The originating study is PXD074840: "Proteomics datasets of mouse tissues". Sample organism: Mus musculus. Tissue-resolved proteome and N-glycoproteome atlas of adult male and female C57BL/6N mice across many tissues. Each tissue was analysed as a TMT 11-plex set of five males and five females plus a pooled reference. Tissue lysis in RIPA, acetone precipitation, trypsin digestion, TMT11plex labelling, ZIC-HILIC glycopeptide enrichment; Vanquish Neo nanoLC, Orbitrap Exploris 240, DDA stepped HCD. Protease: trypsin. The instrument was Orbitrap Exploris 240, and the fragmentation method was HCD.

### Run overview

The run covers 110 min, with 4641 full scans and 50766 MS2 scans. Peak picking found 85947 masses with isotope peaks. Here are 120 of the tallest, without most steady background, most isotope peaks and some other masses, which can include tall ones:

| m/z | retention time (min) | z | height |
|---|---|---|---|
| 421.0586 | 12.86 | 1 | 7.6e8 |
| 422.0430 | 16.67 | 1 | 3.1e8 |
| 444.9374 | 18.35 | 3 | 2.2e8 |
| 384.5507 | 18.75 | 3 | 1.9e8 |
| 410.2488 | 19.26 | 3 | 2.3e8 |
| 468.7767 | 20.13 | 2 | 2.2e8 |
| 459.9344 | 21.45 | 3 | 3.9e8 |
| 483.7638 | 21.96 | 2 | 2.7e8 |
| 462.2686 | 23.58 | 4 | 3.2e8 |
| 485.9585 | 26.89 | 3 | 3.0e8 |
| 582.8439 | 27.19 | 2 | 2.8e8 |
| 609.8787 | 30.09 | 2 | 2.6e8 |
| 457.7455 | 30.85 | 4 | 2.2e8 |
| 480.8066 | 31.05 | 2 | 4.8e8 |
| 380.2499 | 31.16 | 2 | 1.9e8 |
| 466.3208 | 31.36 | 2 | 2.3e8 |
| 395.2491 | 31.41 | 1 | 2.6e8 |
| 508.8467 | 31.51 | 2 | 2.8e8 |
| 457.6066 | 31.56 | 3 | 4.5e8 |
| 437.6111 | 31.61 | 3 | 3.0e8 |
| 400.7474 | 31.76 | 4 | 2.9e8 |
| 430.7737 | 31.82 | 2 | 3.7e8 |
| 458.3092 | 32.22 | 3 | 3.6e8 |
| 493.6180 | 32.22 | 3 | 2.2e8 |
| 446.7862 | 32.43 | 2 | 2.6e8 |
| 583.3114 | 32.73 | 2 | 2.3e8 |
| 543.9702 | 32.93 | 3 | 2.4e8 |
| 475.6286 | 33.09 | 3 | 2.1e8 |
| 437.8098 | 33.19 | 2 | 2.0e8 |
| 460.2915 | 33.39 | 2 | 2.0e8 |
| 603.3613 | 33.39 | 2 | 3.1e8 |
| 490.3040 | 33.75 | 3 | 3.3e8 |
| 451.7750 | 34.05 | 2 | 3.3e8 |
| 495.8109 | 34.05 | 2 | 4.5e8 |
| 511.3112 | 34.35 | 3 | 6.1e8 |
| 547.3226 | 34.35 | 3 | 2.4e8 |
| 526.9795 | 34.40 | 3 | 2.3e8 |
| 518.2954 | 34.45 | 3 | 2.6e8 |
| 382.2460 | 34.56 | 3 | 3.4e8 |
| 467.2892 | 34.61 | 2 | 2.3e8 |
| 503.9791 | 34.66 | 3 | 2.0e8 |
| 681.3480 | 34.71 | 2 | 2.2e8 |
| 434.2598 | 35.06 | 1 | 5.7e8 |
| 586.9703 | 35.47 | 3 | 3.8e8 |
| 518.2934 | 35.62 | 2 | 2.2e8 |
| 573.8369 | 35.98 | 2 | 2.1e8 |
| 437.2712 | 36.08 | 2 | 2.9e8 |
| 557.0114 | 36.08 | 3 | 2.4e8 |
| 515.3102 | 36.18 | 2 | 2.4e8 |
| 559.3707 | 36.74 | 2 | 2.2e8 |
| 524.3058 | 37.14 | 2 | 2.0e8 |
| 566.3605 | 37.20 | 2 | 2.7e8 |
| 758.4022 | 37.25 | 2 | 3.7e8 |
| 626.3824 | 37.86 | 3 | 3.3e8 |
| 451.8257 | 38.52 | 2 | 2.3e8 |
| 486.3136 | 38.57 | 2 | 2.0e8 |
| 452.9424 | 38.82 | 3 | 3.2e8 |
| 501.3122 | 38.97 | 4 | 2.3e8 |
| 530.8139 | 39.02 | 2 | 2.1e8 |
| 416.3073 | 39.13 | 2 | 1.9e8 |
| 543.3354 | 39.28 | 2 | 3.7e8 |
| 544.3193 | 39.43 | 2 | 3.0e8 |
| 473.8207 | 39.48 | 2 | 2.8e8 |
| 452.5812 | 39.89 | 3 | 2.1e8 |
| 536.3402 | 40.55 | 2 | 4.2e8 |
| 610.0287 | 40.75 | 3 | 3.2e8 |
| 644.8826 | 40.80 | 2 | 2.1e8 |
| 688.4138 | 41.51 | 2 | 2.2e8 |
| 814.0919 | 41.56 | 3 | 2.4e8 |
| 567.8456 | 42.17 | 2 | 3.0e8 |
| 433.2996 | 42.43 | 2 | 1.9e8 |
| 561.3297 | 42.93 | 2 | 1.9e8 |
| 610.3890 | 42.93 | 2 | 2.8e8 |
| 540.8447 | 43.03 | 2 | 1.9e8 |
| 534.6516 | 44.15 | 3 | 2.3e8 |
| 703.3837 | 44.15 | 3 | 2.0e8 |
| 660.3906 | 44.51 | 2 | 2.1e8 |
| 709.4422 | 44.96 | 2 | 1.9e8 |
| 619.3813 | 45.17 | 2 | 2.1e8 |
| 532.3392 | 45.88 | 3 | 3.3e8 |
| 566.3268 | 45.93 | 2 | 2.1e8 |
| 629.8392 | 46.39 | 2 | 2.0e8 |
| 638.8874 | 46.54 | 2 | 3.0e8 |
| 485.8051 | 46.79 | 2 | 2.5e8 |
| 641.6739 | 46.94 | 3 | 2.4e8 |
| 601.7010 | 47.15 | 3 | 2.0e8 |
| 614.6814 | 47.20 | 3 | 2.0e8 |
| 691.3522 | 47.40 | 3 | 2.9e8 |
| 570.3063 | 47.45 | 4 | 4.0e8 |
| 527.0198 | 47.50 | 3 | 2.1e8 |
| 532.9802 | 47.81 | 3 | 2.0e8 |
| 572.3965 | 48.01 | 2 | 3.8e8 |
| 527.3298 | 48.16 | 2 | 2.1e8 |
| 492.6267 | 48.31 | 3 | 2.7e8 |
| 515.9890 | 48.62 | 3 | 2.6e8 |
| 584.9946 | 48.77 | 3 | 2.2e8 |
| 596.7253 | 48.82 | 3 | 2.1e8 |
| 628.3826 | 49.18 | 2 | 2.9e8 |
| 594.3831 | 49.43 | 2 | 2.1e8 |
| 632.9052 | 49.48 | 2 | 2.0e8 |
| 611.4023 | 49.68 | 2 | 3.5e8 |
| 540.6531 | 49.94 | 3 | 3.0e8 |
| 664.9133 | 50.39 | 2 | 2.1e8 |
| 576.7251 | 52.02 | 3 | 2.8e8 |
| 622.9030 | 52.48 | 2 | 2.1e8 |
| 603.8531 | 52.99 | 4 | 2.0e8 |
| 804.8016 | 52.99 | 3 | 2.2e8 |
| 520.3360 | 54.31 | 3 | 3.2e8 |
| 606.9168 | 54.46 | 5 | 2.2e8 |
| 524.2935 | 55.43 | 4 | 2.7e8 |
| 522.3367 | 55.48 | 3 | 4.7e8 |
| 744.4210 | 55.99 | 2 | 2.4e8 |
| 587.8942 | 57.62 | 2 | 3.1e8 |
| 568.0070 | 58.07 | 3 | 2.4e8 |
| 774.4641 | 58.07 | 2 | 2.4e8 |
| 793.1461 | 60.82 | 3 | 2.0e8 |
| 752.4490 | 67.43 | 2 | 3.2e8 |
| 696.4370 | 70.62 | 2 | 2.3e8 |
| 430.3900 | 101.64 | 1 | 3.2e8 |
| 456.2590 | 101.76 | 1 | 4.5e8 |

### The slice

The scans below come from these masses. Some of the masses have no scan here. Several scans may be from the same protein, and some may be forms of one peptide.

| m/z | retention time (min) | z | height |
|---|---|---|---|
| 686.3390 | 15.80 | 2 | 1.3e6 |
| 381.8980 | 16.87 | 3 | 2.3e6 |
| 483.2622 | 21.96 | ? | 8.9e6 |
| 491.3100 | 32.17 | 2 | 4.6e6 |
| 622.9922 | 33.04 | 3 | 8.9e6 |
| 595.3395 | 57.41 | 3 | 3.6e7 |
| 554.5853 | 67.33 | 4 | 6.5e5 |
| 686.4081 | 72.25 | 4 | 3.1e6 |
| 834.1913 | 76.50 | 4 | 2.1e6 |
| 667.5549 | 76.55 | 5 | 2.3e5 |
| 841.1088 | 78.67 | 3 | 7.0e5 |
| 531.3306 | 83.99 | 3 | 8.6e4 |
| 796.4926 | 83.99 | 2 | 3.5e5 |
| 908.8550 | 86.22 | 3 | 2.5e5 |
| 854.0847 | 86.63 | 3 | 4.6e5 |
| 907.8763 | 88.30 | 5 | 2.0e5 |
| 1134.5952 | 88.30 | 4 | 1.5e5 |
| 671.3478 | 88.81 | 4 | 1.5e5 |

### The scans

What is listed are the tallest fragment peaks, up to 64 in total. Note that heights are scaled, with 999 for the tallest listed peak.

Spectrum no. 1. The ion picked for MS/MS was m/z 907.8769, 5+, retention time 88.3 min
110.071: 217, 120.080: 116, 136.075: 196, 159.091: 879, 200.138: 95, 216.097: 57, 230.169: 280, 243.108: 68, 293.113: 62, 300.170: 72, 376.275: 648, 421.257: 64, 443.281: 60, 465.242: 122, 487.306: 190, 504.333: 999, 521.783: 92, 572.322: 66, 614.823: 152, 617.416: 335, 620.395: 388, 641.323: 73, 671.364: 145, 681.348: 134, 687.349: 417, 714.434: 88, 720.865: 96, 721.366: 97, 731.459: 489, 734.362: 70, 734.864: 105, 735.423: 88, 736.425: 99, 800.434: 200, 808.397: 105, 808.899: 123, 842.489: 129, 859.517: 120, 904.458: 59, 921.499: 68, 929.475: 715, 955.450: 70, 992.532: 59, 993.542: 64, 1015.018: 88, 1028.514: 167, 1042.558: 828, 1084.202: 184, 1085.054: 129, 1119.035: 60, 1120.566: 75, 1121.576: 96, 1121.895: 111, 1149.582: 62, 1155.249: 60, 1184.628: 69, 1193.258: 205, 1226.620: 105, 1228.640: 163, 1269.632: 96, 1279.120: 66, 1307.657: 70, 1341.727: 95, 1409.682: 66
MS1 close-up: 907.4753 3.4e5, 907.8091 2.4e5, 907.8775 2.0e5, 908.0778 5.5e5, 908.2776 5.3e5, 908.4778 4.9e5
Match: [TMT6plex]-NVEDIELWLYEVEGHLASDDYGK[TMT6plex]DLTNVQNLQK[TMT6plex] (0.99)
Source protein: Spectrin alpha chain, non-erythrocytic 1 (Sptan1, P16546)
What each peak is:
110.071: 217 "imm H", 120.080: 116 "n/a", 136.075: 196 "imm Y", 159.091: 879 "imm W", 200.138: 95 "n/a", 216.097: 57 "int. TN", 230.169: 280 "whole tag", 243.108: 68 "int. QN", 293.113: 62 "int. YE", 300.170: 72 "int. LW", 376.275: 648 "y1", 421.257: 64 "n/a", 443.281: 60 "b2", 465.242: 122 "n/a", 487.306: 190 "y2-NH3", 504.333: 999 "y2", 521.783: 92 "n/a", 572.322: 66 "b3", 614.823: 152 "n/a", 617.416: 335 "y3", 620.395: 388 "n/a", 641.323: 73 "n/a", 671.364: 145 "n/a", 681.348: 134 "n/a", 687.349: 417 "b4", 714.434: 88 "y4-NH3", 720.865: 96 "n/a", 721.366: 97 "n/a", 731.459: 489 "y4", 734.362: 70 "n/a", 734.864: 105 "n/a", 735.423: 88 "n/a", 736.425: 99 "n/a", 800.434: 200 "b5", 808.397: 105 "n/a", 808.899: 123 "n/a", 842.489: 129 "y5-NH3", 859.517: 120 "y5", 904.458: 59 "n/a", 921.499: 68 "n/a", 929.475: 715 "b6", 955.450: 70 "n/a", 992.532: 59 "n/a", 993.542: 64 "n/a", 1015.018: 88 "n/a", 1028.514: 167 "b15++", 1042.558: 828 "b7", 1084.202: 184 "n/a", 1085.054: 129 "b16++", 1119.035: 60 "n/a", 1120.566: 75 "b17++", 1121.576: 96 "n/a", 1121.895: 111 "n/a", 1149.582: 62 "n/a", 1155.249: 60 "b26+++", 1184.628: 69 "n/a", 1193.258: 205 "b27+++", 1226.620: 105 "n/a", 1228.640: 163 "b8", 1269.632: 96 "n/a", 1279.120: 66 "b20++", 1307.657: 70 "n/a", 1341.727: 95 "b9", 1409.682: 66 "n/a"
Likely interfering peptide: [TMT6plex]-QGHEPPTFTGWFLAWDPFK[TMT6plex] [z=3] - y3 at 620.40 | b4 at 681.35 | y4 at 735.42 | y5 at 921.50 | y6 at 992.53

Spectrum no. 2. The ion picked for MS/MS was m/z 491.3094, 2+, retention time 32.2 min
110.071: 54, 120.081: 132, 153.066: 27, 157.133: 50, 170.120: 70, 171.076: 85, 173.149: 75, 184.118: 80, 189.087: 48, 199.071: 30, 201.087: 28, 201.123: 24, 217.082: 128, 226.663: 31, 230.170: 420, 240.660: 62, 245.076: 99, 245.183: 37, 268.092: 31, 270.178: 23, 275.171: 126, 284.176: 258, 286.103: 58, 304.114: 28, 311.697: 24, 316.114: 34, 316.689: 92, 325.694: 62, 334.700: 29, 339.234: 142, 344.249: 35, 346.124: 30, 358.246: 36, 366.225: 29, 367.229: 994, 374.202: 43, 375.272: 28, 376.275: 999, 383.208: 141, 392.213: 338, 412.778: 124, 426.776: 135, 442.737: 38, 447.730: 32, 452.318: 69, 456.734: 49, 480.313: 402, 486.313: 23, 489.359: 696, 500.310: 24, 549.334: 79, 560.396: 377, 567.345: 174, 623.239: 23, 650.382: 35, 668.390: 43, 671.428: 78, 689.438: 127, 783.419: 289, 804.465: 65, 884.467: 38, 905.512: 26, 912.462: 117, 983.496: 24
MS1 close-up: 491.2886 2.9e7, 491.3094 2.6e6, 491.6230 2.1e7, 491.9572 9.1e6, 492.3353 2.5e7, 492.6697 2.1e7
Match: not identified
Seems to contain ions of: [TMT6plex]-HISTDEALK[TMT6plex] [z=3] - y1 at 376.28 | b2 at 480.31 | y2 at 489.36 | y3 at 560.40 | b3 at 567.35 | b4 at 668.39 | y4 at 689.44 | b5 at 783.42 | y5 at 804.47 | y6 at 905.51 | b6 at 912.46 | b7 at 983.50

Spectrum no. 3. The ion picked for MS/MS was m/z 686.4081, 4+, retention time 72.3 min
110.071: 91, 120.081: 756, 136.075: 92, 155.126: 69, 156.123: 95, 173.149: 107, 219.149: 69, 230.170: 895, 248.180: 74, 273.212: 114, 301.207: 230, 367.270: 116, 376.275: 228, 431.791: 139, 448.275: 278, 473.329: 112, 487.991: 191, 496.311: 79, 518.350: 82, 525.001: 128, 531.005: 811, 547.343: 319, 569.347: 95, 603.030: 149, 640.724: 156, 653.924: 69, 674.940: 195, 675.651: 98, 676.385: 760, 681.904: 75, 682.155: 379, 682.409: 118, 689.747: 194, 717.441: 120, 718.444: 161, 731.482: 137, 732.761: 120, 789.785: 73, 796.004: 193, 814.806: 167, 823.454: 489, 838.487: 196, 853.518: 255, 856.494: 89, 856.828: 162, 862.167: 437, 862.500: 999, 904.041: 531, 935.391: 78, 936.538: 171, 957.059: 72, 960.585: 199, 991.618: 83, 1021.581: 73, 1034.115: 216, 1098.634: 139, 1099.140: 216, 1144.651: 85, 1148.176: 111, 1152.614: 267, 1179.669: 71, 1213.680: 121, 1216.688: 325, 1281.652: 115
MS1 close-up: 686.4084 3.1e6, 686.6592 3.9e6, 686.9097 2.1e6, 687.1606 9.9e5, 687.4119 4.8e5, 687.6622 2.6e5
Match: [TMT6plex]-AFVEFLTDEIK[TMT6plex]EEK[TMT6plex]K[TMT6plex] (0.99)
Source protein: Complement component 1 Q subcomponent-binding protein, mitochondrial (C1qbp, O35658)
What each peak is:
110.071: 91 "n/a", 120.081: 756 "imm F", 136.075: 92 "n/a", 155.126: 69 "n/a", 156.123: 95 "n/a", 173.149: 107 "n/a", 219.149: 69 "n/a", 230.170: 895 "whole tag", 248.180: 74 "n/a", 273.212: 114 "a1", 301.207: 230 "b1", 367.270: 116 "y2++", 376.275: 228 "y1", 431.791: 139 "y3++", 448.275: 278 "b2", 473.329: 112 "n/a", 487.991: 191 "y6+++", 496.311: 79 "y4++", 518.350: 82 "n/a", 525.001: 128 "n/a", 531.005: 811 "y7+++", 547.343: 319 "b3", 569.347: 95 "y8+++", 603.030: 149 "y9+++", 640.724: 156 "y10+++", 653.924: 69 "n/a", 674.940: 195 "y5++", 675.651: 98 "n/a", 676.385: 760 "b4", 681.904: 75 "prec-H2O++++", 682.155: 379 "prec-NH3++++", 682.409: 118 "prec-NH3++++ iso1", 689.747: 194 "y11+++", 717.441: 120 "n/a", 718.444: 161 "n/a", 731.482: 137 "y6++", 732.761: 120 "y12+++", 789.785: 73 "b14+++", 796.004: 193 "y7++", 814.806: 167 "y14+++", 823.454: 489 "b5", 838.487: 196 "n/a", 853.518: 255 "y8++", 856.494: 89 "n/a", 856.828: 162 "n/a", 862.167: 437 "n/a", 862.500: 999 "n/a", 904.041: 531 "y9++", 935.391: 78 "n/a", 936.538: 171 "b6", 957.059: 72 "n/a", 960.585: 199 "y10++", 991.618: 83 "y4", 1021.581: 73 "n/a", 1034.115: 216 "y11++", 1098.634: 139 "y12++", 1099.140: 216 "y12++ iso1", 1144.651: 85 "n/a", 1148.176: 111 "y13++", 1152.614: 267 "b8", 1179.669: 71 "n/a", 1213.680: 121 "n/a", 1216.688: 325 "n/a", 1281.652: 115 "b9"

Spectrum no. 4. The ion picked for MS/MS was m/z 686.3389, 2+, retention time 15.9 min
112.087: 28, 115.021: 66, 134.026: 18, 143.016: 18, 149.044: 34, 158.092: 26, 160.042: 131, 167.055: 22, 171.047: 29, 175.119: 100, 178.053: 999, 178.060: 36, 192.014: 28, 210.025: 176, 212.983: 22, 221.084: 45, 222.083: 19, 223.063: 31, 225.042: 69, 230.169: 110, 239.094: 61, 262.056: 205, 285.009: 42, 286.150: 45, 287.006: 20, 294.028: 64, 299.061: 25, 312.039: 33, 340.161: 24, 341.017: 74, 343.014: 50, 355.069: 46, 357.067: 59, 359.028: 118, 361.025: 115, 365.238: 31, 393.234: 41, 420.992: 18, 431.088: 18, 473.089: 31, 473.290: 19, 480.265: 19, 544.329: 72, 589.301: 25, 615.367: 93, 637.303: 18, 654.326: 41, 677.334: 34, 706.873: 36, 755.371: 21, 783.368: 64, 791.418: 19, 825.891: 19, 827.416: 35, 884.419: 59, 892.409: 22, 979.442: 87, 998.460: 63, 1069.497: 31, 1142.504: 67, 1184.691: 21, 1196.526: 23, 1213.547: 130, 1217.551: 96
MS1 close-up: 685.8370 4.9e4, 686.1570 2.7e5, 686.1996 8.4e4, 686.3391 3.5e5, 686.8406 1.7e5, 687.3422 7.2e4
Match: [TMT6plex]-YSSSETNAQR (0.99)
Source protein: Carnitine O-palmitoyltransferase 1, muscle isoform (Cpt1b, Q924X2)
What each peak is:
112.087: 28 "imm R-NH3", 115.021: 66 "n/a", 134.026: 18 "n/a", 143.016: 18 "n/a", 149.044: 34 "n/a", 158.092: 26 "y1-NH3", 160.042: 131 "n/a", 167.055: 22 "n/a", 171.047: 29 "n/a", 175.119: 100 "y1", 178.053: 999 "n/a", 178.060: 36 "n/a", 192.014: 28 "n/a", 210.025: 176 "n/a", 212.983: 22 "n/a", 221.084: 45 "n/a", 222.083: 19 "n/a", 223.063: 31 "n/a", 225.042: 69 "n/a", 230.169: 110 "whole tag", 239.094: 61 "n/a", 262.056: 205 "n/a", 285.009: 42 "n/a", 286.150: 45 "y2-NH3", 287.006: 20 "n/a", 294.028: 64 "n/a", 299.061: 25 "n/a", 312.039: 33 "n/a", 340.161: 24 "n/a", 341.017: 74 "n/a", 343.014: 50 "n/a", 355.069: 46 "n/a", 357.067: 59 "n/a", 359.028: 118 "n/a", 361.025: 115 "n/a", 365.238: 31 "a1", 393.234: 41 "b1", 420.992: 18 "n/a", 431.088: 18 "n/a", 473.089: 31 "n/a", 473.290: 19 "n/a", 480.265: 19 "b2", 544.329: 72 "n/a", 589.301: 25 "y5", 615.367: 93 "n/a", 637.303: 18 "n/a", 654.326: 41 "b4", 677.334: 34 "prec-H2O++", 706.873: 36 "n/a", 755.371: 21 "a5", 783.368: 64 "b5", 791.418: 19 "n/a", 825.891: 19 "n/a", 827.416: 35 "n/a", 884.419: 59 "b6", 892.409: 22 "y8", 979.442: 87 "y9", 998.460: 63 "b7", 1069.497: 31 "b8", 1142.504: 67 "n/a", 1184.691: 21 "n/a", 1196.526: 23 "n/a", 1213.547: 130 "n/a", 1217.551: 96 "n/a"

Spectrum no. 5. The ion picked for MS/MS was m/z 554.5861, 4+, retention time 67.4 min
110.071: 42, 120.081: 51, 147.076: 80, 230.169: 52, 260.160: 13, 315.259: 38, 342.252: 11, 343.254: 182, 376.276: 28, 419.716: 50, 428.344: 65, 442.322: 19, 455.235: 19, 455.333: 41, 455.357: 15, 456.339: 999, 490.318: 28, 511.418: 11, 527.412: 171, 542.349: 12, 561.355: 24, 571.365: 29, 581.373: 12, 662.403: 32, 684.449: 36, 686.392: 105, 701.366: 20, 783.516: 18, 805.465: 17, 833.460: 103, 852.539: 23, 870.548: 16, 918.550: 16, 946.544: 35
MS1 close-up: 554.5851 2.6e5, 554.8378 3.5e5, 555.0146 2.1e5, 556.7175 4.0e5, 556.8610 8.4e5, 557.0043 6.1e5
Match: [TMT6plex]-LAQFVEHWK[TMT6plex]ELK[TMT6plex] (0.90)
Source protein: Spectrin alpha chain, non-erythrocytic 1 (Sptan1, P16546)
What each peak is:
110.071: 42 "imm H", 120.081: 51 "imm F", 147.076: 80 "n/a", 230.169: 52 "whole tag", 260.160: 13 "n/a", 315.259: 38 "a1", 342.252: 11 "n/a", 343.254: 182 "b1", 376.276: 28 "y1", 419.716: 50 "n/a", 428.344: 65 "n/a", 442.322: 19 "n/a", 455.235: 19 "n/a", 455.333: 41 "n/a", 455.357: 15 "n/a", 456.339: 999 "n/a", 490.318: 28 "n/a", 511.418: 11 "n/a", 527.412: 171 "n/a", 542.349: 12 "b3", 561.355: 24 "n/a", 571.365: 29 "n/a", 581.373: 12 "y5++", 662.403: 32 "n/a", 684.449: 36 "n/a", 686.392: 105 "n/a", 701.366: 20 "n/a", 783.516: 18 "n/a", 805.465: 17 "n/a", 833.460: 103 "n/a", 852.539: 23 "n/a", 870.548: 16 "n/a", 918.550: 16 "n/a", 946.544: 35 "n/a"

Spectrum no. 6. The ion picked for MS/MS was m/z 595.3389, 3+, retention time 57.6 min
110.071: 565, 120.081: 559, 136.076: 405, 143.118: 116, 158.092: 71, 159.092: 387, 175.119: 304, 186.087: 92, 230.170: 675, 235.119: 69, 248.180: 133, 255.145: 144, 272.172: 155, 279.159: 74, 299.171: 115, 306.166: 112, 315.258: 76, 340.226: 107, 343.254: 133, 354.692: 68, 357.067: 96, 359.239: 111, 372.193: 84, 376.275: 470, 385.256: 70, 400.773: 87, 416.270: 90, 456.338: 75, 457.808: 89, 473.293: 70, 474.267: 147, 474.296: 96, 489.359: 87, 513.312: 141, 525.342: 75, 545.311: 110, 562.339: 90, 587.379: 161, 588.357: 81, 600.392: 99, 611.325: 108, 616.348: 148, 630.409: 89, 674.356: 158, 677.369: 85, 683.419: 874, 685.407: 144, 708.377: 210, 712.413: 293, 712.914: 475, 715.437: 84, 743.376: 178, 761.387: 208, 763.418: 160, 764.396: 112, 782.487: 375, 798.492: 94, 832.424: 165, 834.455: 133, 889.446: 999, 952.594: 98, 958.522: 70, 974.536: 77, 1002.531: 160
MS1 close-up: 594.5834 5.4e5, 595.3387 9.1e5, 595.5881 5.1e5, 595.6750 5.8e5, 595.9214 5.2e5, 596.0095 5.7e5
Match: [TMT6plex]-SVEESAGLVGLQLPR (0.90)
Source protein: Protein FMC1 homolog (Fmc1, Q9CR13)
What each peak is:
110.071: 565 "n/a", 120.081: 559 "n/a", 136.076: 405 "n/a", 143.118: 116 "n/a", 158.092: 71 "y1-NH3", 159.092: 387 "n/a", 175.119: 304 "y1", 186.087: 92 "n/a", 230.170: 675 "whole tag", 235.119: 69 "n/a", 248.180: 133 "n/a", 255.145: 144 "y2-NH3", 272.172: 155 "y2", 279.159: 74 "n/a", 299.171: 115 "int. GLQ", 306.166: 112 "n/a", 315.258: 76 "n/a", 340.226: 107 "n/a", 343.254: 133 "n/a", 354.692: 68 "n/a", 357.067: 96 "n/a", 359.239: 111 "n/a", 372.193: 84 "n/a", 376.275: 470 "n/a", 385.256: 70 "y3", 400.773: 87 "n/a", 416.270: 90 "b2", 456.338: 75 "n/a", 457.808: 89 "n/a", 473.293: 70 "n/a", 474.267: 147 "n/a", 474.296: 96 "n/a", 489.359: 87 "n/a", 513.312: 141 "y4", 525.342: 75 "n/a", 545.311: 110 "b3", 562.339: 90 "n/a", 587.379: 161 "n/a", 588.357: 81 "n/a", 600.392: 99 "n/a", 611.325: 108 "n/a", 616.348: 148 "n/a", 630.409: 89 "n/a", 674.356: 158 "b4", 677.369: 85 "n/a", 683.419: 874 "y6", 685.407: 144 "n/a", 708.377: 210 "n/a", 712.413: 293 "n/a", 712.914: 475 "n/a", 715.437: 84 "n/a", 743.376: 178 "b5-H2O", 761.387: 208 "b5", 763.418: 160 "n/a", 764.396: 112 "n/a", 782.487: 375 "y7", 798.492: 94 "n/a", 832.424: 165 "b6", 834.455: 133 "n/a", 889.446: 999 "b7", 952.594: 98 "y9", 958.522: 70 "n/a", 974.536: 77 "a8", 1002.531: 160 "b8"

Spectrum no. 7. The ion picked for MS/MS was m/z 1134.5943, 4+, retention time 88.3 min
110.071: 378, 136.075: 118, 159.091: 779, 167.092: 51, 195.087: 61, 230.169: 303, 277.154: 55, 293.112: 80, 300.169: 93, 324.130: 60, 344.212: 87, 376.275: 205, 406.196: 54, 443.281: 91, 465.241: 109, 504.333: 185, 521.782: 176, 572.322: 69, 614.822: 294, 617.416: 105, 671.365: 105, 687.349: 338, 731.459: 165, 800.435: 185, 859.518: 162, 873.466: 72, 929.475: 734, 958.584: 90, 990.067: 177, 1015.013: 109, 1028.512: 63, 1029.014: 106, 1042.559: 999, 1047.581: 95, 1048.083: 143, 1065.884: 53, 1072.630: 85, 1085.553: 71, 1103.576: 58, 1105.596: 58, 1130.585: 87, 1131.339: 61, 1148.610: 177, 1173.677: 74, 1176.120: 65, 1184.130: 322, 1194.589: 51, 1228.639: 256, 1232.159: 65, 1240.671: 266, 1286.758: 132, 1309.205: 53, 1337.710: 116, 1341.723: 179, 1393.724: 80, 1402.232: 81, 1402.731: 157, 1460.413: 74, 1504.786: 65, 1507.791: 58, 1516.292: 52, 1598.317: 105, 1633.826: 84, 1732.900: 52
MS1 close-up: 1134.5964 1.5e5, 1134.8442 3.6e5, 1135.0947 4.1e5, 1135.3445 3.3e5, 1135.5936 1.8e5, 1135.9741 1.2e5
Same neutral mass as scan 1, at another charge and at about the same time. Recurring here: scan 1's b8, b9, b15++, y1, y2, y3, y4 and y5.
Match: [TMT6plex]-NVEDIELWLYEVEGHLASDDYGK[TMT6plex]DLTNVQNLQK[TMT6plex] (0.99)
Source protein: Spectrin alpha chain, non-erythrocytic 1 (Sptan1, P16546)
What each peak is:
110.071: 378 "imm H", 136.075: 118 "imm Y", 159.091: 779 "imm W", 167.092: 51 "int. GH-CO", 195.087: 61 "int. GH", 230.169: 303 "whole tag", 277.154: 55 "int. LY", 293.112: 80 "int. YE", 300.169: 93 "int. LW", 324.130: 60 "int. EGH", 344.212: 87 "b1", 376.275: 205 "y1", 406.196: 54 "int. LYE", 443.281: 91 "b2", 465.241: 109 "n/a", 504.333: 185 "y2", 521.782: 176 "n/a", 572.322: 69 "b3", 614.822: 294 "n/a", 617.416: 105 "y3", 671.365: 105 "n/a", 687.349: 338 "b4", 731.459: 165 "y4", 800.435: 185 "b5", 859.518: 162 "y5", 873.466: 72 "n/a", 929.475: 734 "b6", 958.584: 90 "y6", 990.067: 177 "y13++", 1015.013: 109 "n/a", 1028.512: 63 "b15++", 1029.014: 106 "b15++ iso1", 1042.559: 999 "b7", 1047.581: 95 "y14++", 1048.083: 143 "y14++ iso1", 1065.884: 53 "n/a", 1072.630: 85 "y7", 1085.553: 71 "n/a", 1103.576: 58 "n/a", 1105.596: 58 "n/a", 1130.585: 87 "n/a", 1131.339: 61 "n/a", 1148.610: 177 "y16++", 1173.677: 74 "y8", 1176.120: 65 "n/a", 1184.130: 322 "y17++", 1194.589: 51 "n/a", 1228.639: 256 "b8", 1232.159: 65 "y18-NH3++", 1240.671: 266 "y18++", 1286.758: 132 "y9", 1309.205: 53 "y19++", 1337.710: 116 "y20++", 1341.723: 179 "b9", 1393.724: 80 "y21-NH3++", 1402.232: 81 "y21++", 1402.731: 157 "y21++ iso1", 1460.413: 74 "n/a", 1504.786: 65 "b10", 1507.791: 58 "n/a", 1516.292: 52 "y23++", 1598.317: 105 "n/a", 1633.826: 84 "b11", 1732.900: 52 "b12"

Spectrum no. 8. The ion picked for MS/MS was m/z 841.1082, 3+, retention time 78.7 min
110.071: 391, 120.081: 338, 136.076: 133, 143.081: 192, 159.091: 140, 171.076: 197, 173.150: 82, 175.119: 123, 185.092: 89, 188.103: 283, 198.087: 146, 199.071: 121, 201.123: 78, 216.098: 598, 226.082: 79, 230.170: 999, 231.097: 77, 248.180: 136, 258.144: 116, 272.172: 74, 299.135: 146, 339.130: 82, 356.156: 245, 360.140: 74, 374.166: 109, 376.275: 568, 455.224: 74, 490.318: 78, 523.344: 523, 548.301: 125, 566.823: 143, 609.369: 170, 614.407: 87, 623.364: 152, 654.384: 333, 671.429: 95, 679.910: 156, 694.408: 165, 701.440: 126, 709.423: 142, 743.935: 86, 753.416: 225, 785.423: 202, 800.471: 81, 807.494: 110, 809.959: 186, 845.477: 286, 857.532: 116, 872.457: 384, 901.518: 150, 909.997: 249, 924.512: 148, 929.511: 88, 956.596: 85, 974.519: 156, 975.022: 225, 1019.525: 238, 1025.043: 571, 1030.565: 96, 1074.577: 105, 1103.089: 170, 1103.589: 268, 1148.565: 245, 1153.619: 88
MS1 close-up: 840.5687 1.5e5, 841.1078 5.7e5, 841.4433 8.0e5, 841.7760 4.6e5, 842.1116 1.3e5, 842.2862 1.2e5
Match: NTTGVTEEALK[TMT6plex]EFSMMFK[TMT6plex] (0.99)
Source protein: Spectrin alpha chain, non-erythrocytic 1 (Sptan1, P16546)
What each peak is:
110.071: 391 "n/a", 120.081: 338 "imm F", 136.076: 133 "n/a", 143.081: 192 "n/a", 159.091: 140 "n/a", 171.076: 197 "n/a", 173.150: 82 "n/a", 175.119: 123 "n/a", 185.092: 89 "n/a", 188.103: 283 "a2", 198.087: 146 "b2-H2O", 199.071: 121 "b2-NH3", 201.123: 78 "int. VT", 216.098: 598 "b2", 226.082: 79 "n/a", 230.170: 999 "whole tag", 231.097: 77 "int. TE", 248.180: 136 "n/a", 258.144: 116 "int. TGV", 272.172: 74 "n/a", 299.135: 146 "b3-H2O", 339.130: 82 "n/a", 356.156: 245 "b4-H2O", 360.140: 74 "int. TEE", 374.166: 109 "b4", 376.275: 568 "y1", 455.224: 74 "b5-H2O", 490.318: 78 "n/a", 523.344: 523 "y2", 548.301: 125 "n/a", 566.823: 143 "n/a", 609.369: 170 "n/a", 614.407: 87 "n/a", 623.364: 152 "n/a", 654.384: 333 "y3", 671.429: 95 "int. EALK[TMT6plex]", 679.910: 156 "n/a", 694.408: 165 "n/a", 701.440: 126 "n/a", 709.423: 142 "n/a", 743.935: 86 "n/a", 753.416: 225 "y8++", 785.423: 202 "y4", 800.471: 81 "n/a", 807.494: 110 "n/a", 809.959: 186 "y9++", 845.477: 286 "y10++", 857.532: 116 "n/a", 872.457: 384 "y5", 901.518: 150 "n/a", 909.997: 249 "y11++", 924.512: 148 "n/a", 929.511: 88 "n/a", 956.596: 85 "n/a", 974.519: 156 "y12++", 975.022: 225 "y12++ iso1", 1019.525: 238 "y6", 1025.043: 571 "y13++", 1030.565: 96 "n/a", 1074.577: 105 "y14++", 1103.089: 170 "y15++", 1103.589: 268 "y15++ iso1", 1148.565: 245 "y7", 1153.619: 88 "y16++"

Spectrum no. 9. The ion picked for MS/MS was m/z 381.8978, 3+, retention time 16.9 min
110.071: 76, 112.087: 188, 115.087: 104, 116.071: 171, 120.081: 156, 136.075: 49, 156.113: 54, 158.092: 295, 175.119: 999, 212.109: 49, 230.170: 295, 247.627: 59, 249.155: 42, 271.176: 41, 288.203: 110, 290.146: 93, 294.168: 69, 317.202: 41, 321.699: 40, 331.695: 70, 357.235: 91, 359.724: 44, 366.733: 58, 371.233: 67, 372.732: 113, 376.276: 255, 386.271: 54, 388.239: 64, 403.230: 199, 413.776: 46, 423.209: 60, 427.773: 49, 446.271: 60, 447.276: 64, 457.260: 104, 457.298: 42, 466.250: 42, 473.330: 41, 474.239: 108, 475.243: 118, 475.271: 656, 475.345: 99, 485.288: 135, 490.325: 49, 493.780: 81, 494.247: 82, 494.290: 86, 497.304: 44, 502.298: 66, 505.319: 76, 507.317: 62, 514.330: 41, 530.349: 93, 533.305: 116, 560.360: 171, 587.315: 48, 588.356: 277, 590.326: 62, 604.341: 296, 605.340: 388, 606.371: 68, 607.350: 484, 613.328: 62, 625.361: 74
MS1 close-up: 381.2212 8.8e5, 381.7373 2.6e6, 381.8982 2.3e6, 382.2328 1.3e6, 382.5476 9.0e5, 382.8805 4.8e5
Match: [TMT6plex]-RQQVLDR (0.99)
Source protein: Spectrin alpha chain, non-erythrocytic 1 (Sptan1, P16546)
What each peak is:
110.071: 76 "n/a", 112.087: 188 "imm R-NH3", 115.087: 104 "n/a", 116.071: 171 "n/a", 120.081: 156 "n/a", 136.075: 49 "n/a", 156.113: 54 "n/a", 158.092: 295 "y1-NH3", 175.119: 999 "y1", 212.109: 49 "n/a", 230.170: 295 "whole tag", 247.627: 59 "n/a", 249.155: 42 "b2-NH3++", 271.176: 41 "n/a", 288.203: 110 "n/a", 290.146: 93 "y2", 294.168: 69 "n/a", 317.202: 41 "n/a", 321.699: 40 "b3++", 331.695: 70 "n/a", 357.235: 91 "n/a", 359.724: 44 "n/a", 366.733: 58 "n/a", 371.233: 67 "b4++", 372.732: 113 "n/a", 376.276: 255 "n/a", 386.271: 54 "b1", 388.239: 64 "n/a", 403.230: 199 "y3", 413.776: 46 "n/a", 423.209: 60 "n/a", 427.773: 49 "b5++", 446.271: 60 "n/a", 447.276: 64 "n/a", 457.260: 104 "n/a", 457.298: 42 "n/a", 466.250: 42 "n/a", 473.330: 41 "n/a", 474.239: 108 "n/a", 475.243: 118 "n/a", 475.271: 656 "n/a", 475.345: 99 "n/a", 485.288: 135 "b6++", 490.325: 49 "n/a", 493.780: 81 "n/a", 494.247: 82 "n/a", 494.290: 86 "n/a", 497.304: 44 "b2-NH3", 502.298: 66 "y4", 505.319: 76 "n/a", 507.317: 62 "n/a", 514.330: 41 "b2", 530.349: 93 "n/a", 533.305: 116 "n/a", 560.360: 171 "n/a", 587.315: 48 "n/a", 588.356: 277 "n/a", 590.326: 62 "n/a", 604.341: 296 "n/a", 605.340: 388 "n/a", 606.371: 68 "n/a", 607.350: 484 "n/a", 613.328: 62 "y5-NH3", 625.361: 74 "b3-NH3"

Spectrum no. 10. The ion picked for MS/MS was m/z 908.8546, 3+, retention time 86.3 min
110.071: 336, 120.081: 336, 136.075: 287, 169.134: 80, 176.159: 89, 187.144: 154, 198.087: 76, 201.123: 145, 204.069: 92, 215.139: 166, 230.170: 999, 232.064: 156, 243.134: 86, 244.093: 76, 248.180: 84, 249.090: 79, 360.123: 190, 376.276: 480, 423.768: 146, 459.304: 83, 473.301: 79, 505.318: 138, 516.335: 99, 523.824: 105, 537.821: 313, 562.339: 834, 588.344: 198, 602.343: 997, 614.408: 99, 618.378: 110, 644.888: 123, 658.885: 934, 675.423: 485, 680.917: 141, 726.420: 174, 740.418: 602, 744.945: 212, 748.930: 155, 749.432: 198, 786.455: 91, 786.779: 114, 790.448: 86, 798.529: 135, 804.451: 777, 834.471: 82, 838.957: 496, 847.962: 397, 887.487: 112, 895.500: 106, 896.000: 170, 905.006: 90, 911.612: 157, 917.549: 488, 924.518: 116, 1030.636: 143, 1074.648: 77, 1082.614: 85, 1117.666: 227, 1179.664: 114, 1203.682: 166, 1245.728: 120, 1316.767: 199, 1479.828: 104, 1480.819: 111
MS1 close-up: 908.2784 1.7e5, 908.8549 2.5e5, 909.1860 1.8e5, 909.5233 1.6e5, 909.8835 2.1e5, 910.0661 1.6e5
Match: [TMT6plex]-MK[TMT6plex]QVEELYQSLLELGEK[TMT6plex] (0.99)
Source protein: Spectrin alpha chain, non-erythrocytic 1 (Sptan1, P16546)
What each peak is:
110.071: 336 "n/a", 120.081: 336 "n/a", 136.075: 287 "imm Y", 169.134: 80 "n/a", 176.159: 89 "n/a", 187.144: 154 "n/a", 198.087: 76 "n/a", 201.123: 145 "int. SL", 204.069: 92 "n/a", 215.139: 166 "int. EL-CO", 230.170: 999 "whole tag", 232.064: 156 "n/a", 243.134: 86 "int. EL", 244.093: 76 "n/a", 248.180: 84 "n/a", 249.090: 79 "n/a", 360.123: 190 "n/a", 376.276: 480 "y1", 423.768: 146 "b3++", 459.304: 83 "n/a", 473.301: 79 "b4++", 505.318: 138 "y2", 516.335: 99 "n/a", 523.824: 105 "n/a", 537.821: 313 "b5++", 562.339: 834 "y3", 588.344: 198 "n/a", 602.343: 997 "b6++", 614.408: 99 "n/a", 618.378: 110 "n/a", 644.888: 123 "n/a", 658.885: 934 "b7++", 675.423: 485 "y4", 680.917: 141 "n/a", 726.420: 174 "n/a", 740.418: 602 "b8++", 744.945: 212 "n/a", 748.930: 155 "n/a", 749.432: 198 "n/a", 786.455: 91 "y5-H2O", 786.779: 114 "n/a", 790.448: 86 "n/a", 798.529: 135 "n/a", 804.451: 777 "n/a", 834.471: 82 "n/a", 838.957: 496 "b10-H2O++", 847.962: 397 "b10++", 887.487: 112 "n/a", 895.500: 106 "b11-H2O++", 896.000: 170 "b11-NH3++", 905.006: 90 "n/a", 911.612: 157 "n/a", 917.549: 488 "y6", 924.518: 116 "n/a", 1030.636: 143 "y7", 1074.648: 77 "n/a", 1082.614: 85 "n/a", 1117.666: 227 "y8", 1179.664: 114 "n/a", 1203.682: 166 "b6", 1245.728: 120 "y9", 1316.767: 199 "b7", 1479.828: 104 "b8", 1480.819: 111 "b8 iso1"

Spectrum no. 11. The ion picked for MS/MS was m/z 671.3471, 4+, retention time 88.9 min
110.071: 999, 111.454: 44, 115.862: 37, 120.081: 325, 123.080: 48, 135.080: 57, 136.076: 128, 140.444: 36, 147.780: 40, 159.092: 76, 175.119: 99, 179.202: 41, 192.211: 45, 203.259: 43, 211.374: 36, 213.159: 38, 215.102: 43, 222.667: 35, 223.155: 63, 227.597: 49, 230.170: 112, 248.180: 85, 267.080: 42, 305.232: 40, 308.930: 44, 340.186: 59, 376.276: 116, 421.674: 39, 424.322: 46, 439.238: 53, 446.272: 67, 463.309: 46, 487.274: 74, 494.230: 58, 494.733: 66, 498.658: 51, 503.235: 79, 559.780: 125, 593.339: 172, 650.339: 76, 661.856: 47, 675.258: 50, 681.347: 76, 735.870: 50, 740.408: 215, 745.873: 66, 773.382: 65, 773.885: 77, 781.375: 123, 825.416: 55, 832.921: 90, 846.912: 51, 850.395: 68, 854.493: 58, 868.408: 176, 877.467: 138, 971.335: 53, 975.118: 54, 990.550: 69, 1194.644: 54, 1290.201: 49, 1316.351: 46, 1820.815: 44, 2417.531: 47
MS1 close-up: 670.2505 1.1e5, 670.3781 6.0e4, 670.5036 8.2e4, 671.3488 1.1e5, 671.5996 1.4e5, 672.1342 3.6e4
Match: [TMT6plex]-AGEYMSHLLEQGFLHFFVTAR (0.99)
Source protein: Coagulation factor XIII A chain (F13a1, Q8BH61)
What each peak is:
110.071: 999 "imm H", 111.454: 44 "n/a", 115.862: 37 "n/a", 120.081: 325 "imm F", 123.080: 48 "n/a", 135.080: 57 "n/a", 136.076: 128 "imm Y", 140.444: 36 "n/a", 147.780: 40 "n/a", 159.092: 76 "n/a", 175.119: 99 "y1", 179.202: 41 "n/a", 192.211: 45 "n/a", 203.259: 43 "n/a", 211.374: 36 "n/a", 213.159: 38 "n/a", 215.102: 43 "n/a", 222.667: 35 "n/a", 223.155: 63 "n/a", 227.597: 49 "n/a", 230.170: 112 "whole tag", 248.180: 85 "n/a", 267.080: 42 "n/a", 305.232: 40 "n/a", 308.930: 44 "n/a", 340.186: 59 "n/a", 376.276: 116 "n/a", 421.674: 39 "n/a", 424.322: 46 "n/a", 439.238: 53 "y7++", 446.272: 67 "y4", 463.309: 46 "n/a", 487.274: 74 "b3", 494.230: 58 "b7-H2O++", 494.733: 66 "b7-H2O++ iso1", 498.658: 51 "n/a", 503.235: 79 "b7++", 559.780: 125 "b8++", 593.339: 172 "y5", 650.339: 76 "b4", 661.856: 47 "y11++", 675.258: 50 "n/a", 681.347: 76 "n/a", 735.870: 50 "b11-H2O++", 740.408: 215 "y6", 745.873: 66 "n/a", 773.382: 65 "b12++", 773.885: 77 "b12++ iso1", 781.375: 123 "b5", 825.416: 55 "n/a", 832.921: 90 "n/a", 846.912: 51 "b13++", 850.395: 68 "b6-H2O", 854.493: 58 "n/a", 868.408: 176 "b6", 877.467: 138 "y7", 971.335: 53 "n/a", 975.118: 54 "n/a", 990.550: 69 "y8", 1194.644: 54 "y10", 1290.201: 49 "n/a", 1316.351: 46 "n/a", 1820.815: 44 "n/a", 2417.531: 47 "n/a"

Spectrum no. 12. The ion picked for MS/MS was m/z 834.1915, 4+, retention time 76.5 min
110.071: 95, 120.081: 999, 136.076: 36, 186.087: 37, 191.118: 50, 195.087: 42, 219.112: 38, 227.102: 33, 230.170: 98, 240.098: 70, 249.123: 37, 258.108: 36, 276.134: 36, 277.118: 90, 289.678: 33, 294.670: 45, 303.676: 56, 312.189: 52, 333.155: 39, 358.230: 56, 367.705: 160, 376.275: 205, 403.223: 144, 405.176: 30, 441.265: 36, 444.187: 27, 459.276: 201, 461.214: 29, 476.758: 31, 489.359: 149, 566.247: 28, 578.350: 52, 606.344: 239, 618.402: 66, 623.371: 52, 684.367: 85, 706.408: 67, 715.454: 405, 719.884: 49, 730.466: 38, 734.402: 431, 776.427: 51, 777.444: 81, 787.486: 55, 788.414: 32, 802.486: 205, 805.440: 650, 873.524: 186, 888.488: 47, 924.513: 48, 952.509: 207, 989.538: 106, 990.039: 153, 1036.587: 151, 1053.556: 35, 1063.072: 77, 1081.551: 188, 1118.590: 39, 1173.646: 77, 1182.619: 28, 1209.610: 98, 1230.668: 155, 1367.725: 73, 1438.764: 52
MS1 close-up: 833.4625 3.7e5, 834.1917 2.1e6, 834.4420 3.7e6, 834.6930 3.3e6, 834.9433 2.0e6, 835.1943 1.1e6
Match: [TMT6plex]-AGTFQAFEQFGQQLLAHGHYASPEIK[TMT6plex] (0.99)
Source protein: Spectrin alpha chain, non-erythrocytic 1 (Sptan1, P16546)
What each peak is:
110.071: 95 "imm H", 120.081: 999 "imm F", 136.076: 36 "imm Y", 186.087: 37 "int. GQ", 191.118: 50 "int. AF-CO", 195.087: 42 "int. HG", 219.112: 38 "int. AF", 227.102: 33 "int. PE", 230.170: 98 "whole tag", 240.098: 70 "int. EQ-H2O", 249.123: 37 "int. TF", 258.108: 36 "int. EQ", 276.134: 36 "int. FQ", 277.118: 90 "int. FE", 289.678: 33 "n/a", 294.670: 45 "n/a", 303.676: 56 "n/a", 312.189: 52 "n/a", 333.155: 39 "int. QFG", 358.230: 56 "b2", 367.705: 160 "n/a", 376.275: 205 "y1", 403.223: 144 "n/a", 405.176: 30 "int. FEQ", 441.265: 36 "b3-H2O", 444.187: 27 "n/a", 459.276: 201 "b3", 461.214: 29 "int. QFGQ", 476.758: 31 "n/a", 489.359: 149 "y2", 566.247: 28 "n/a", 578.350: 52 "a4", 606.344: 239 "b4", 618.402: 66 "y3", 623.371: 52 "n/a", 684.367: 85 "y10++", 706.408: 67 "a5", 715.454: 405 "y4", 719.884: 49 "y11++", 730.466: 38 "n/a", 734.402: 431 "b5", 776.427: 51 "y12++", 777.444: 81 "a6", 787.486: 55 "n/a", 788.414: 32 "b6-NH3", 802.486: 205 "y5", 805.440: 650 "b6", 873.524: 186 "y6", 888.488: 47 "y14-NH3++", 924.513: 48 "a7", 952.509: 207 "b7", 989.538: 106 "y16++", 990.039: 153 "y16++ iso1", 1036.587: 151 "y7", 1053.556: 35 "a8", 1063.072: 77 "y17++", 1081.551: 188 "b8", 1118.590: 39 "y18-NH3++", 1173.646: 77 "y8", 1182.619: 28 "y19-H2O++", 1209.610: 98 "b9", 1230.668: 155 "y9", 1367.725: 73 "y10", 1438.764: 52 "y11"

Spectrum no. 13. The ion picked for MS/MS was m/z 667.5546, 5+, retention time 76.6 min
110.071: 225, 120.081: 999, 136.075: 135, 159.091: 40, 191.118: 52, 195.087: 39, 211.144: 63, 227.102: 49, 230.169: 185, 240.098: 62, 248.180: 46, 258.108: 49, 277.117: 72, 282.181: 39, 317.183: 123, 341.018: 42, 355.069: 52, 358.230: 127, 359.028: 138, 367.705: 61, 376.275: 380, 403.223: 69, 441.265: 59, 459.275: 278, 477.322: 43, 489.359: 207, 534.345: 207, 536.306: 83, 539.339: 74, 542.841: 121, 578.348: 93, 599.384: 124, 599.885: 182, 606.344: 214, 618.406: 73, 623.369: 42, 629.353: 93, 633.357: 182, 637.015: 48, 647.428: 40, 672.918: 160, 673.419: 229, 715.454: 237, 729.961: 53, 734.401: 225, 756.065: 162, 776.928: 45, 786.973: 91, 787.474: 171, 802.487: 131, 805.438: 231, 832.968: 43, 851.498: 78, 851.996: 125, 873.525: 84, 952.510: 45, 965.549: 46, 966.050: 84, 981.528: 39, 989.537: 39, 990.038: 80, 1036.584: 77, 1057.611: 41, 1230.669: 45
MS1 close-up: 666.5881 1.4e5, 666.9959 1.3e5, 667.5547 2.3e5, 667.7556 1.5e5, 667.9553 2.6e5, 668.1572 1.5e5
Same neutral mass as scan 12, in a different charge state and at about the same time. The peaks in common include that scan's y2, y3, y4, y5, y6, y7, y9 and y16++.
Match: [TMT6plex]-AGTFQAFEQFGQQLLAHGHYASPEIK[TMT6plex] (0.99)
Source protein: Spectrin alpha chain, non-erythrocytic 1 (Sptan1, P16546)
What each peak is:
110.071: 225 "imm H", 120.081: 999 "imm F", 136.075: 135 "imm Y", 159.091: 40 "n/a", 191.118: 52 "n/a", 195.087: 39 "int. HG", 211.144: 63 "n/a", 227.102: 49 "int. PE", 230.169: 185 "whole tag", 240.098: 62 "int. EQ-H2O", 248.180: 46 "n/a", 258.108: 49 "int. EQ", 277.117: 72 "int. FE", 282.181: 39 "n/a", 317.183: 123 "n/a", 341.018: 42 "n/a", 355.069: 52 "n/a", 358.230: 127 "b2", 359.028: 138 "n/a", 367.705: 61 "n/a", 376.275: 380 "y1", 403.223: 69 "n/a", 441.265: 59 "b3-H2O", 459.275: 278 "b3", 477.322: 43 "n/a", 489.359: 207 "y2", 534.345: 207 "n/a", 536.306: 83 "n/a", 539.339: 74 "n/a", 542.841: 121 "n/a", 578.348: 93 "a4", 599.384: 124 "n/a", 599.885: 182 "n/a", 606.344: 214 "b4", 618.406: 73 "y3", 623.369: 42 "n/a", 629.353: 93 "n/a", 633.357: 182 "n/a", 637.015: 48 "n/a", 647.428: 40 "n/a", 672.918: 160 "n/a", 673.419: 229 "n/a", 715.454: 237 "y4", 729.961: 53 "n/a", 734.401: 225 "b5", 756.065: 162 "n/a", 776.928: 45 "n/a", 786.973: 91 "n/a", 787.474: 171 "n/a", 802.487: 131 "y5", 805.438: 231 "b6", 832.968: 43 "y13++", 851.498: 78 "n/a", 851.996: 125 "n/a", 873.525: 84 "y6", 952.510: 45 "b7", 965.549: 46 "n/a", 966.050: 84 "n/a", 981.528: 39 "n/a", 989.537: 39 "y16++", 990.038: 80 "y16++ iso1", 1036.584: 77 "y7", 1057.611: 41 "n/a", 1230.669: 45 "y9"

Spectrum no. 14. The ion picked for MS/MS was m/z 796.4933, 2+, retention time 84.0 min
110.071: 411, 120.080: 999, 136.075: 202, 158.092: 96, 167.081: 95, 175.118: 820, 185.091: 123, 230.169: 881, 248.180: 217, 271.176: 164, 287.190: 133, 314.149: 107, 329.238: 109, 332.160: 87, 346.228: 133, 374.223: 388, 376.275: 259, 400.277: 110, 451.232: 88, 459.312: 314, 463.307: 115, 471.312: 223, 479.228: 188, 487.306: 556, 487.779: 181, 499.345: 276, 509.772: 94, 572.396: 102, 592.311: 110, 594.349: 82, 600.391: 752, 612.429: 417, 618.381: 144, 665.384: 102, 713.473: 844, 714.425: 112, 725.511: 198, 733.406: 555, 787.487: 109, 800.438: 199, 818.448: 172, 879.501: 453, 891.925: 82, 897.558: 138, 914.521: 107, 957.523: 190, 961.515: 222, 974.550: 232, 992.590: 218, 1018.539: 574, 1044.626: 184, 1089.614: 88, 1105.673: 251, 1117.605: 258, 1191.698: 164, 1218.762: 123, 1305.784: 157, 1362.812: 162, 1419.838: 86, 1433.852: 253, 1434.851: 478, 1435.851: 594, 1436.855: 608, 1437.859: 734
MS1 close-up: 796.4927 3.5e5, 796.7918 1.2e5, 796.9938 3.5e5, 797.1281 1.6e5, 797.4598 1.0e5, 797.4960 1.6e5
Match: [TMT6plex]-GSIILPSFFILR (0.99)
Source protein: Solute carrier organic anion transporter family member 1A6 (Slco1a6, Q99J94)
What each peak is:
110.071: 411 "n/a", 120.080: 999 "imm F", 136.075: 202 "n/a", 158.092: 96 "y1-NH3", 167.081: 95 "n/a", 175.118: 820 "y1", 185.091: 123 "n/a", 230.169: 881 "whole tag", 248.180: 217 "n/a", 271.176: 164 "y2-NH3", 287.190: 133 "b1", 314.149: 107 "int. PSF-H2O", 329.238: 109 "n/a", 332.160: 87 "int. PSF", 346.228: 133 "a2", 374.223: 388 "b2", 376.275: 259 "n/a", 400.277: 110 "n/a", 451.232: 88 "n/a", 459.312: 314 "a3", 463.307: 115 "n/a", 471.312: 223 "n/a", 479.228: 188 "int. PSFF", 487.306: 556 "b3", 487.779: 181 "n/a", 499.345: 276 "n/a", 509.772: 94 "n/a", 572.396: 102 "a4", 592.311: 110 "int. PSFFI", 594.349: 82 "n/a", 600.391: 752 "b4", 612.429: 417 "n/a", 618.381: 144 "n/a", 665.384: 102 "n/a", 713.473: 844 "b5", 714.425: 112 "n/a", 725.511: 198 "n/a", 733.406: 555 "n/a", 787.487: 109 "prec-H2O++", 800.438: 199 "n/a", 818.448: 172 "n/a", 879.501: 453 "y7", 891.925: 82 "n/a", 897.558: 138 "b7", 914.521: 107 "n/a", 957.523: 190 "n/a", 961.515: 222 "n/a", 974.550: 232 "n/a", 992.590: 218 "y8", 1018.539: 574 "n/a", 1044.626: 184 "b8", 1089.614: 88 "n/a", 1105.673: 251 "y9", 1117.605: 258 "n/a", 1191.698: 164 "b9", 1218.762: 123 "y10", 1305.784: 157 "y11", 1362.812: 162 "n/a", 1419.838: 86 "n/a", 1433.852: 253 "n/a", 1434.851: 478 "n/a", 1435.851: 594 "n/a", 1436.855: 608 "n/a", 1437.859: 734 "n/a"

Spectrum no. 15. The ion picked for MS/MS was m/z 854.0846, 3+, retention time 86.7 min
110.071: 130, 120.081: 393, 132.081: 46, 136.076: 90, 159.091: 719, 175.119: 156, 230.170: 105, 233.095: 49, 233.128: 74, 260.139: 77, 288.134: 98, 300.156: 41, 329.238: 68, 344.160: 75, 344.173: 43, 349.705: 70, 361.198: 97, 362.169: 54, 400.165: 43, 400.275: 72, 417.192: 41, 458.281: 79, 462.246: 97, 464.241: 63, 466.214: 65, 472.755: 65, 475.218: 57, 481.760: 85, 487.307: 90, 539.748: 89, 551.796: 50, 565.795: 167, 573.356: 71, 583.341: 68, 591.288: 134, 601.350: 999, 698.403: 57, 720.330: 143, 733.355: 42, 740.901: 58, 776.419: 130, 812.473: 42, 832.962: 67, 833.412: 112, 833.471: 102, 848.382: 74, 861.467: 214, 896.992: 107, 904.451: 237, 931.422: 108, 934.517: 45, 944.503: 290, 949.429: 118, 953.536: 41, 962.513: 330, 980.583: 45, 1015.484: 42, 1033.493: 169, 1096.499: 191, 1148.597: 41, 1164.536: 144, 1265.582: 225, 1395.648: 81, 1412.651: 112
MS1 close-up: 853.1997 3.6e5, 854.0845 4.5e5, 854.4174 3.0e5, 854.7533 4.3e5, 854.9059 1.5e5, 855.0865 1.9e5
Match: [TMT6plex]-VASNPYTWFTMEALEETWR (0.99)
Source protein: Spectrin alpha chain, non-erythrocytic 1 (Sptan1, P16546)
What each peak is:
110.071: 130 "n/a", 120.081: 393 "imm F", 132.081: 46 "n/a", 136.076: 90 "imm Y", 159.091: 719 "imm W", 175.119: 156 "y1", 230.170: 105 "whole tag", 233.095: 49 "int. TM", 233.128: 74 "n/a", 260.139: 77 "int. TW-CO", 288.134: 98 "int. TW", 300.156: 41 "n/a", 329.238: 68 "b1", 344.160: 75 "int. PYT-H2O", 344.173: 43 "y2-NH3", 349.705: 70 "n/a", 361.198: 97 "y2", 362.169: 54 "int. PYT", 400.165: 43 "n/a", 400.275: 72 "b2", 417.192: 41 "n/a", 458.281: 79 "n/a", 462.246: 97 "y3", 464.241: 63 "n/a", 466.214: 65 "n/a", 472.755: 65 "n/a", 475.218: 57 "n/a", 481.760: 85 "n/a", 487.307: 90 "b3", 539.748: 89 "n/a", 551.796: 50 "n/a", 565.795: 167 "n/a", 573.356: 71 "a4", 583.341: 68 "b4-H2O", 591.288: 134 "y4", 601.350: 999 "b4", 698.403: 57 "b5", 720.330: 143 "y5", 733.355: 42 "n/a", 740.901: 58 "n/a", 776.419: 130 "n/a", 812.473: 42 "n/a", 832.962: 67 "n/a", 833.412: 112 "y6", 833.471: 102 "a6", 848.382: 74 "n/a", 861.467: 214 "b6", 896.992: 107 "n/a", 904.451: 237 "y7", 931.422: 108 "n/a", 934.517: 45 "a7", 944.503: 290 "b7-H2O", 949.429: 118 "n/a", 953.536: 41 "n/a", 962.513: 330 "b7", 980.583: 45 "n/a", 1015.484: 42 "y8-H2O", 1033.493: 169 "y8", 1096.499: 191 "n/a", 1148.597: 41 "b8", 1164.536: 144 "y9", 1265.582: 225 "y10", 1395.648: 81 "n/a", 1412.651: 112 "y11"

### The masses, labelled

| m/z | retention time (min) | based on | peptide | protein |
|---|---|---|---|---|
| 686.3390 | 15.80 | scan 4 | [TMT6plex]-YSSSETNAQR | Cpt1b |
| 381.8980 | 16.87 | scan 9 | [TMT6plex]-RQQVLDR | Sptan1 |
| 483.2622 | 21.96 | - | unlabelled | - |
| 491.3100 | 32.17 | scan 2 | unlabelled | - |
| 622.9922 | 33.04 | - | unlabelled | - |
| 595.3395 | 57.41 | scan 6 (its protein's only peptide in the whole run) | [TMT6plex]-SVEESAGLVGLQLPR | Fmc1 (rests on one peptide) |
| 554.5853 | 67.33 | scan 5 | [TMT6plex]-LAQFVEHWK[TMT6plex]ELK[TMT6plex] | Sptan1 |
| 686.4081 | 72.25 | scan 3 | [TMT6plex]-AFVEFLTDEIK[TMT6plex]EEK[TMT6plex]K[TMT6plex] | C1qbp |
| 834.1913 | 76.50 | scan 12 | [TMT6plex]-AGTFQAFEQFGQQLLAHGHYASPEIK[TMT6plex] | Sptan1 |
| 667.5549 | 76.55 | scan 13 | [TMT6plex]-AGTFQAFEQFGQQLLAHGHYASPEIK[TMT6plex] | Sptan1 |
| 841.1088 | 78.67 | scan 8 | NTTGVTEEALK[TMT6plex]EFSMMFK[TMT6plex] | Sptan1 |
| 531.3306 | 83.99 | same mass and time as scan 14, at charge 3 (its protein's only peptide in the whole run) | [TMT6plex]-GSIILPSFFILR | Slco1a6 (rests on one peptide) |
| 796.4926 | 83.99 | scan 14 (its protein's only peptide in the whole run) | [TMT6plex]-GSIILPSFFILR | Slco1a6 (rests on one peptide) |
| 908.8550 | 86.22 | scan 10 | [TMT6plex]-MK[TMT6plex]QVEELYQSLLELGEK[TMT6plex] | Sptan1 |
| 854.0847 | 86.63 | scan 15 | [TMT6plex]-VASNPYTWFTMEALEETWR | Sptan1 |
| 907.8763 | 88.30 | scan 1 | [TMT6plex]-NVEDIELWLYEVEGHLASDDYGK[TMT6plex]DLTNVQNLQK[TMT6plex] | Sptan1 |
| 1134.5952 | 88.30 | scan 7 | [TMT6plex]-NVEDIELWLYEVEGHLASDDYGK[TMT6plex]DLTNVQNLQK[TMT6plex] | Sptan1 |
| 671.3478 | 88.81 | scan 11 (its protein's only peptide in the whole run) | [TMT6plex]-AGEYMSHLLEQGFLHFFVTAR | F13a1 (rests on one peptide) |

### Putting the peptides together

- Scans 1, 5, 7, 8, 9, 10, 12, 13 and 15: 7 peptides of Spectrin alpha chain, non-erythrocytic 1 (Sptan1, P16546). These scans cover residues 19-25, 686-718, 1066-1082, 1392-1417, 1845-1856, 2162-2180 and 2316-2333 of its 2472 residues.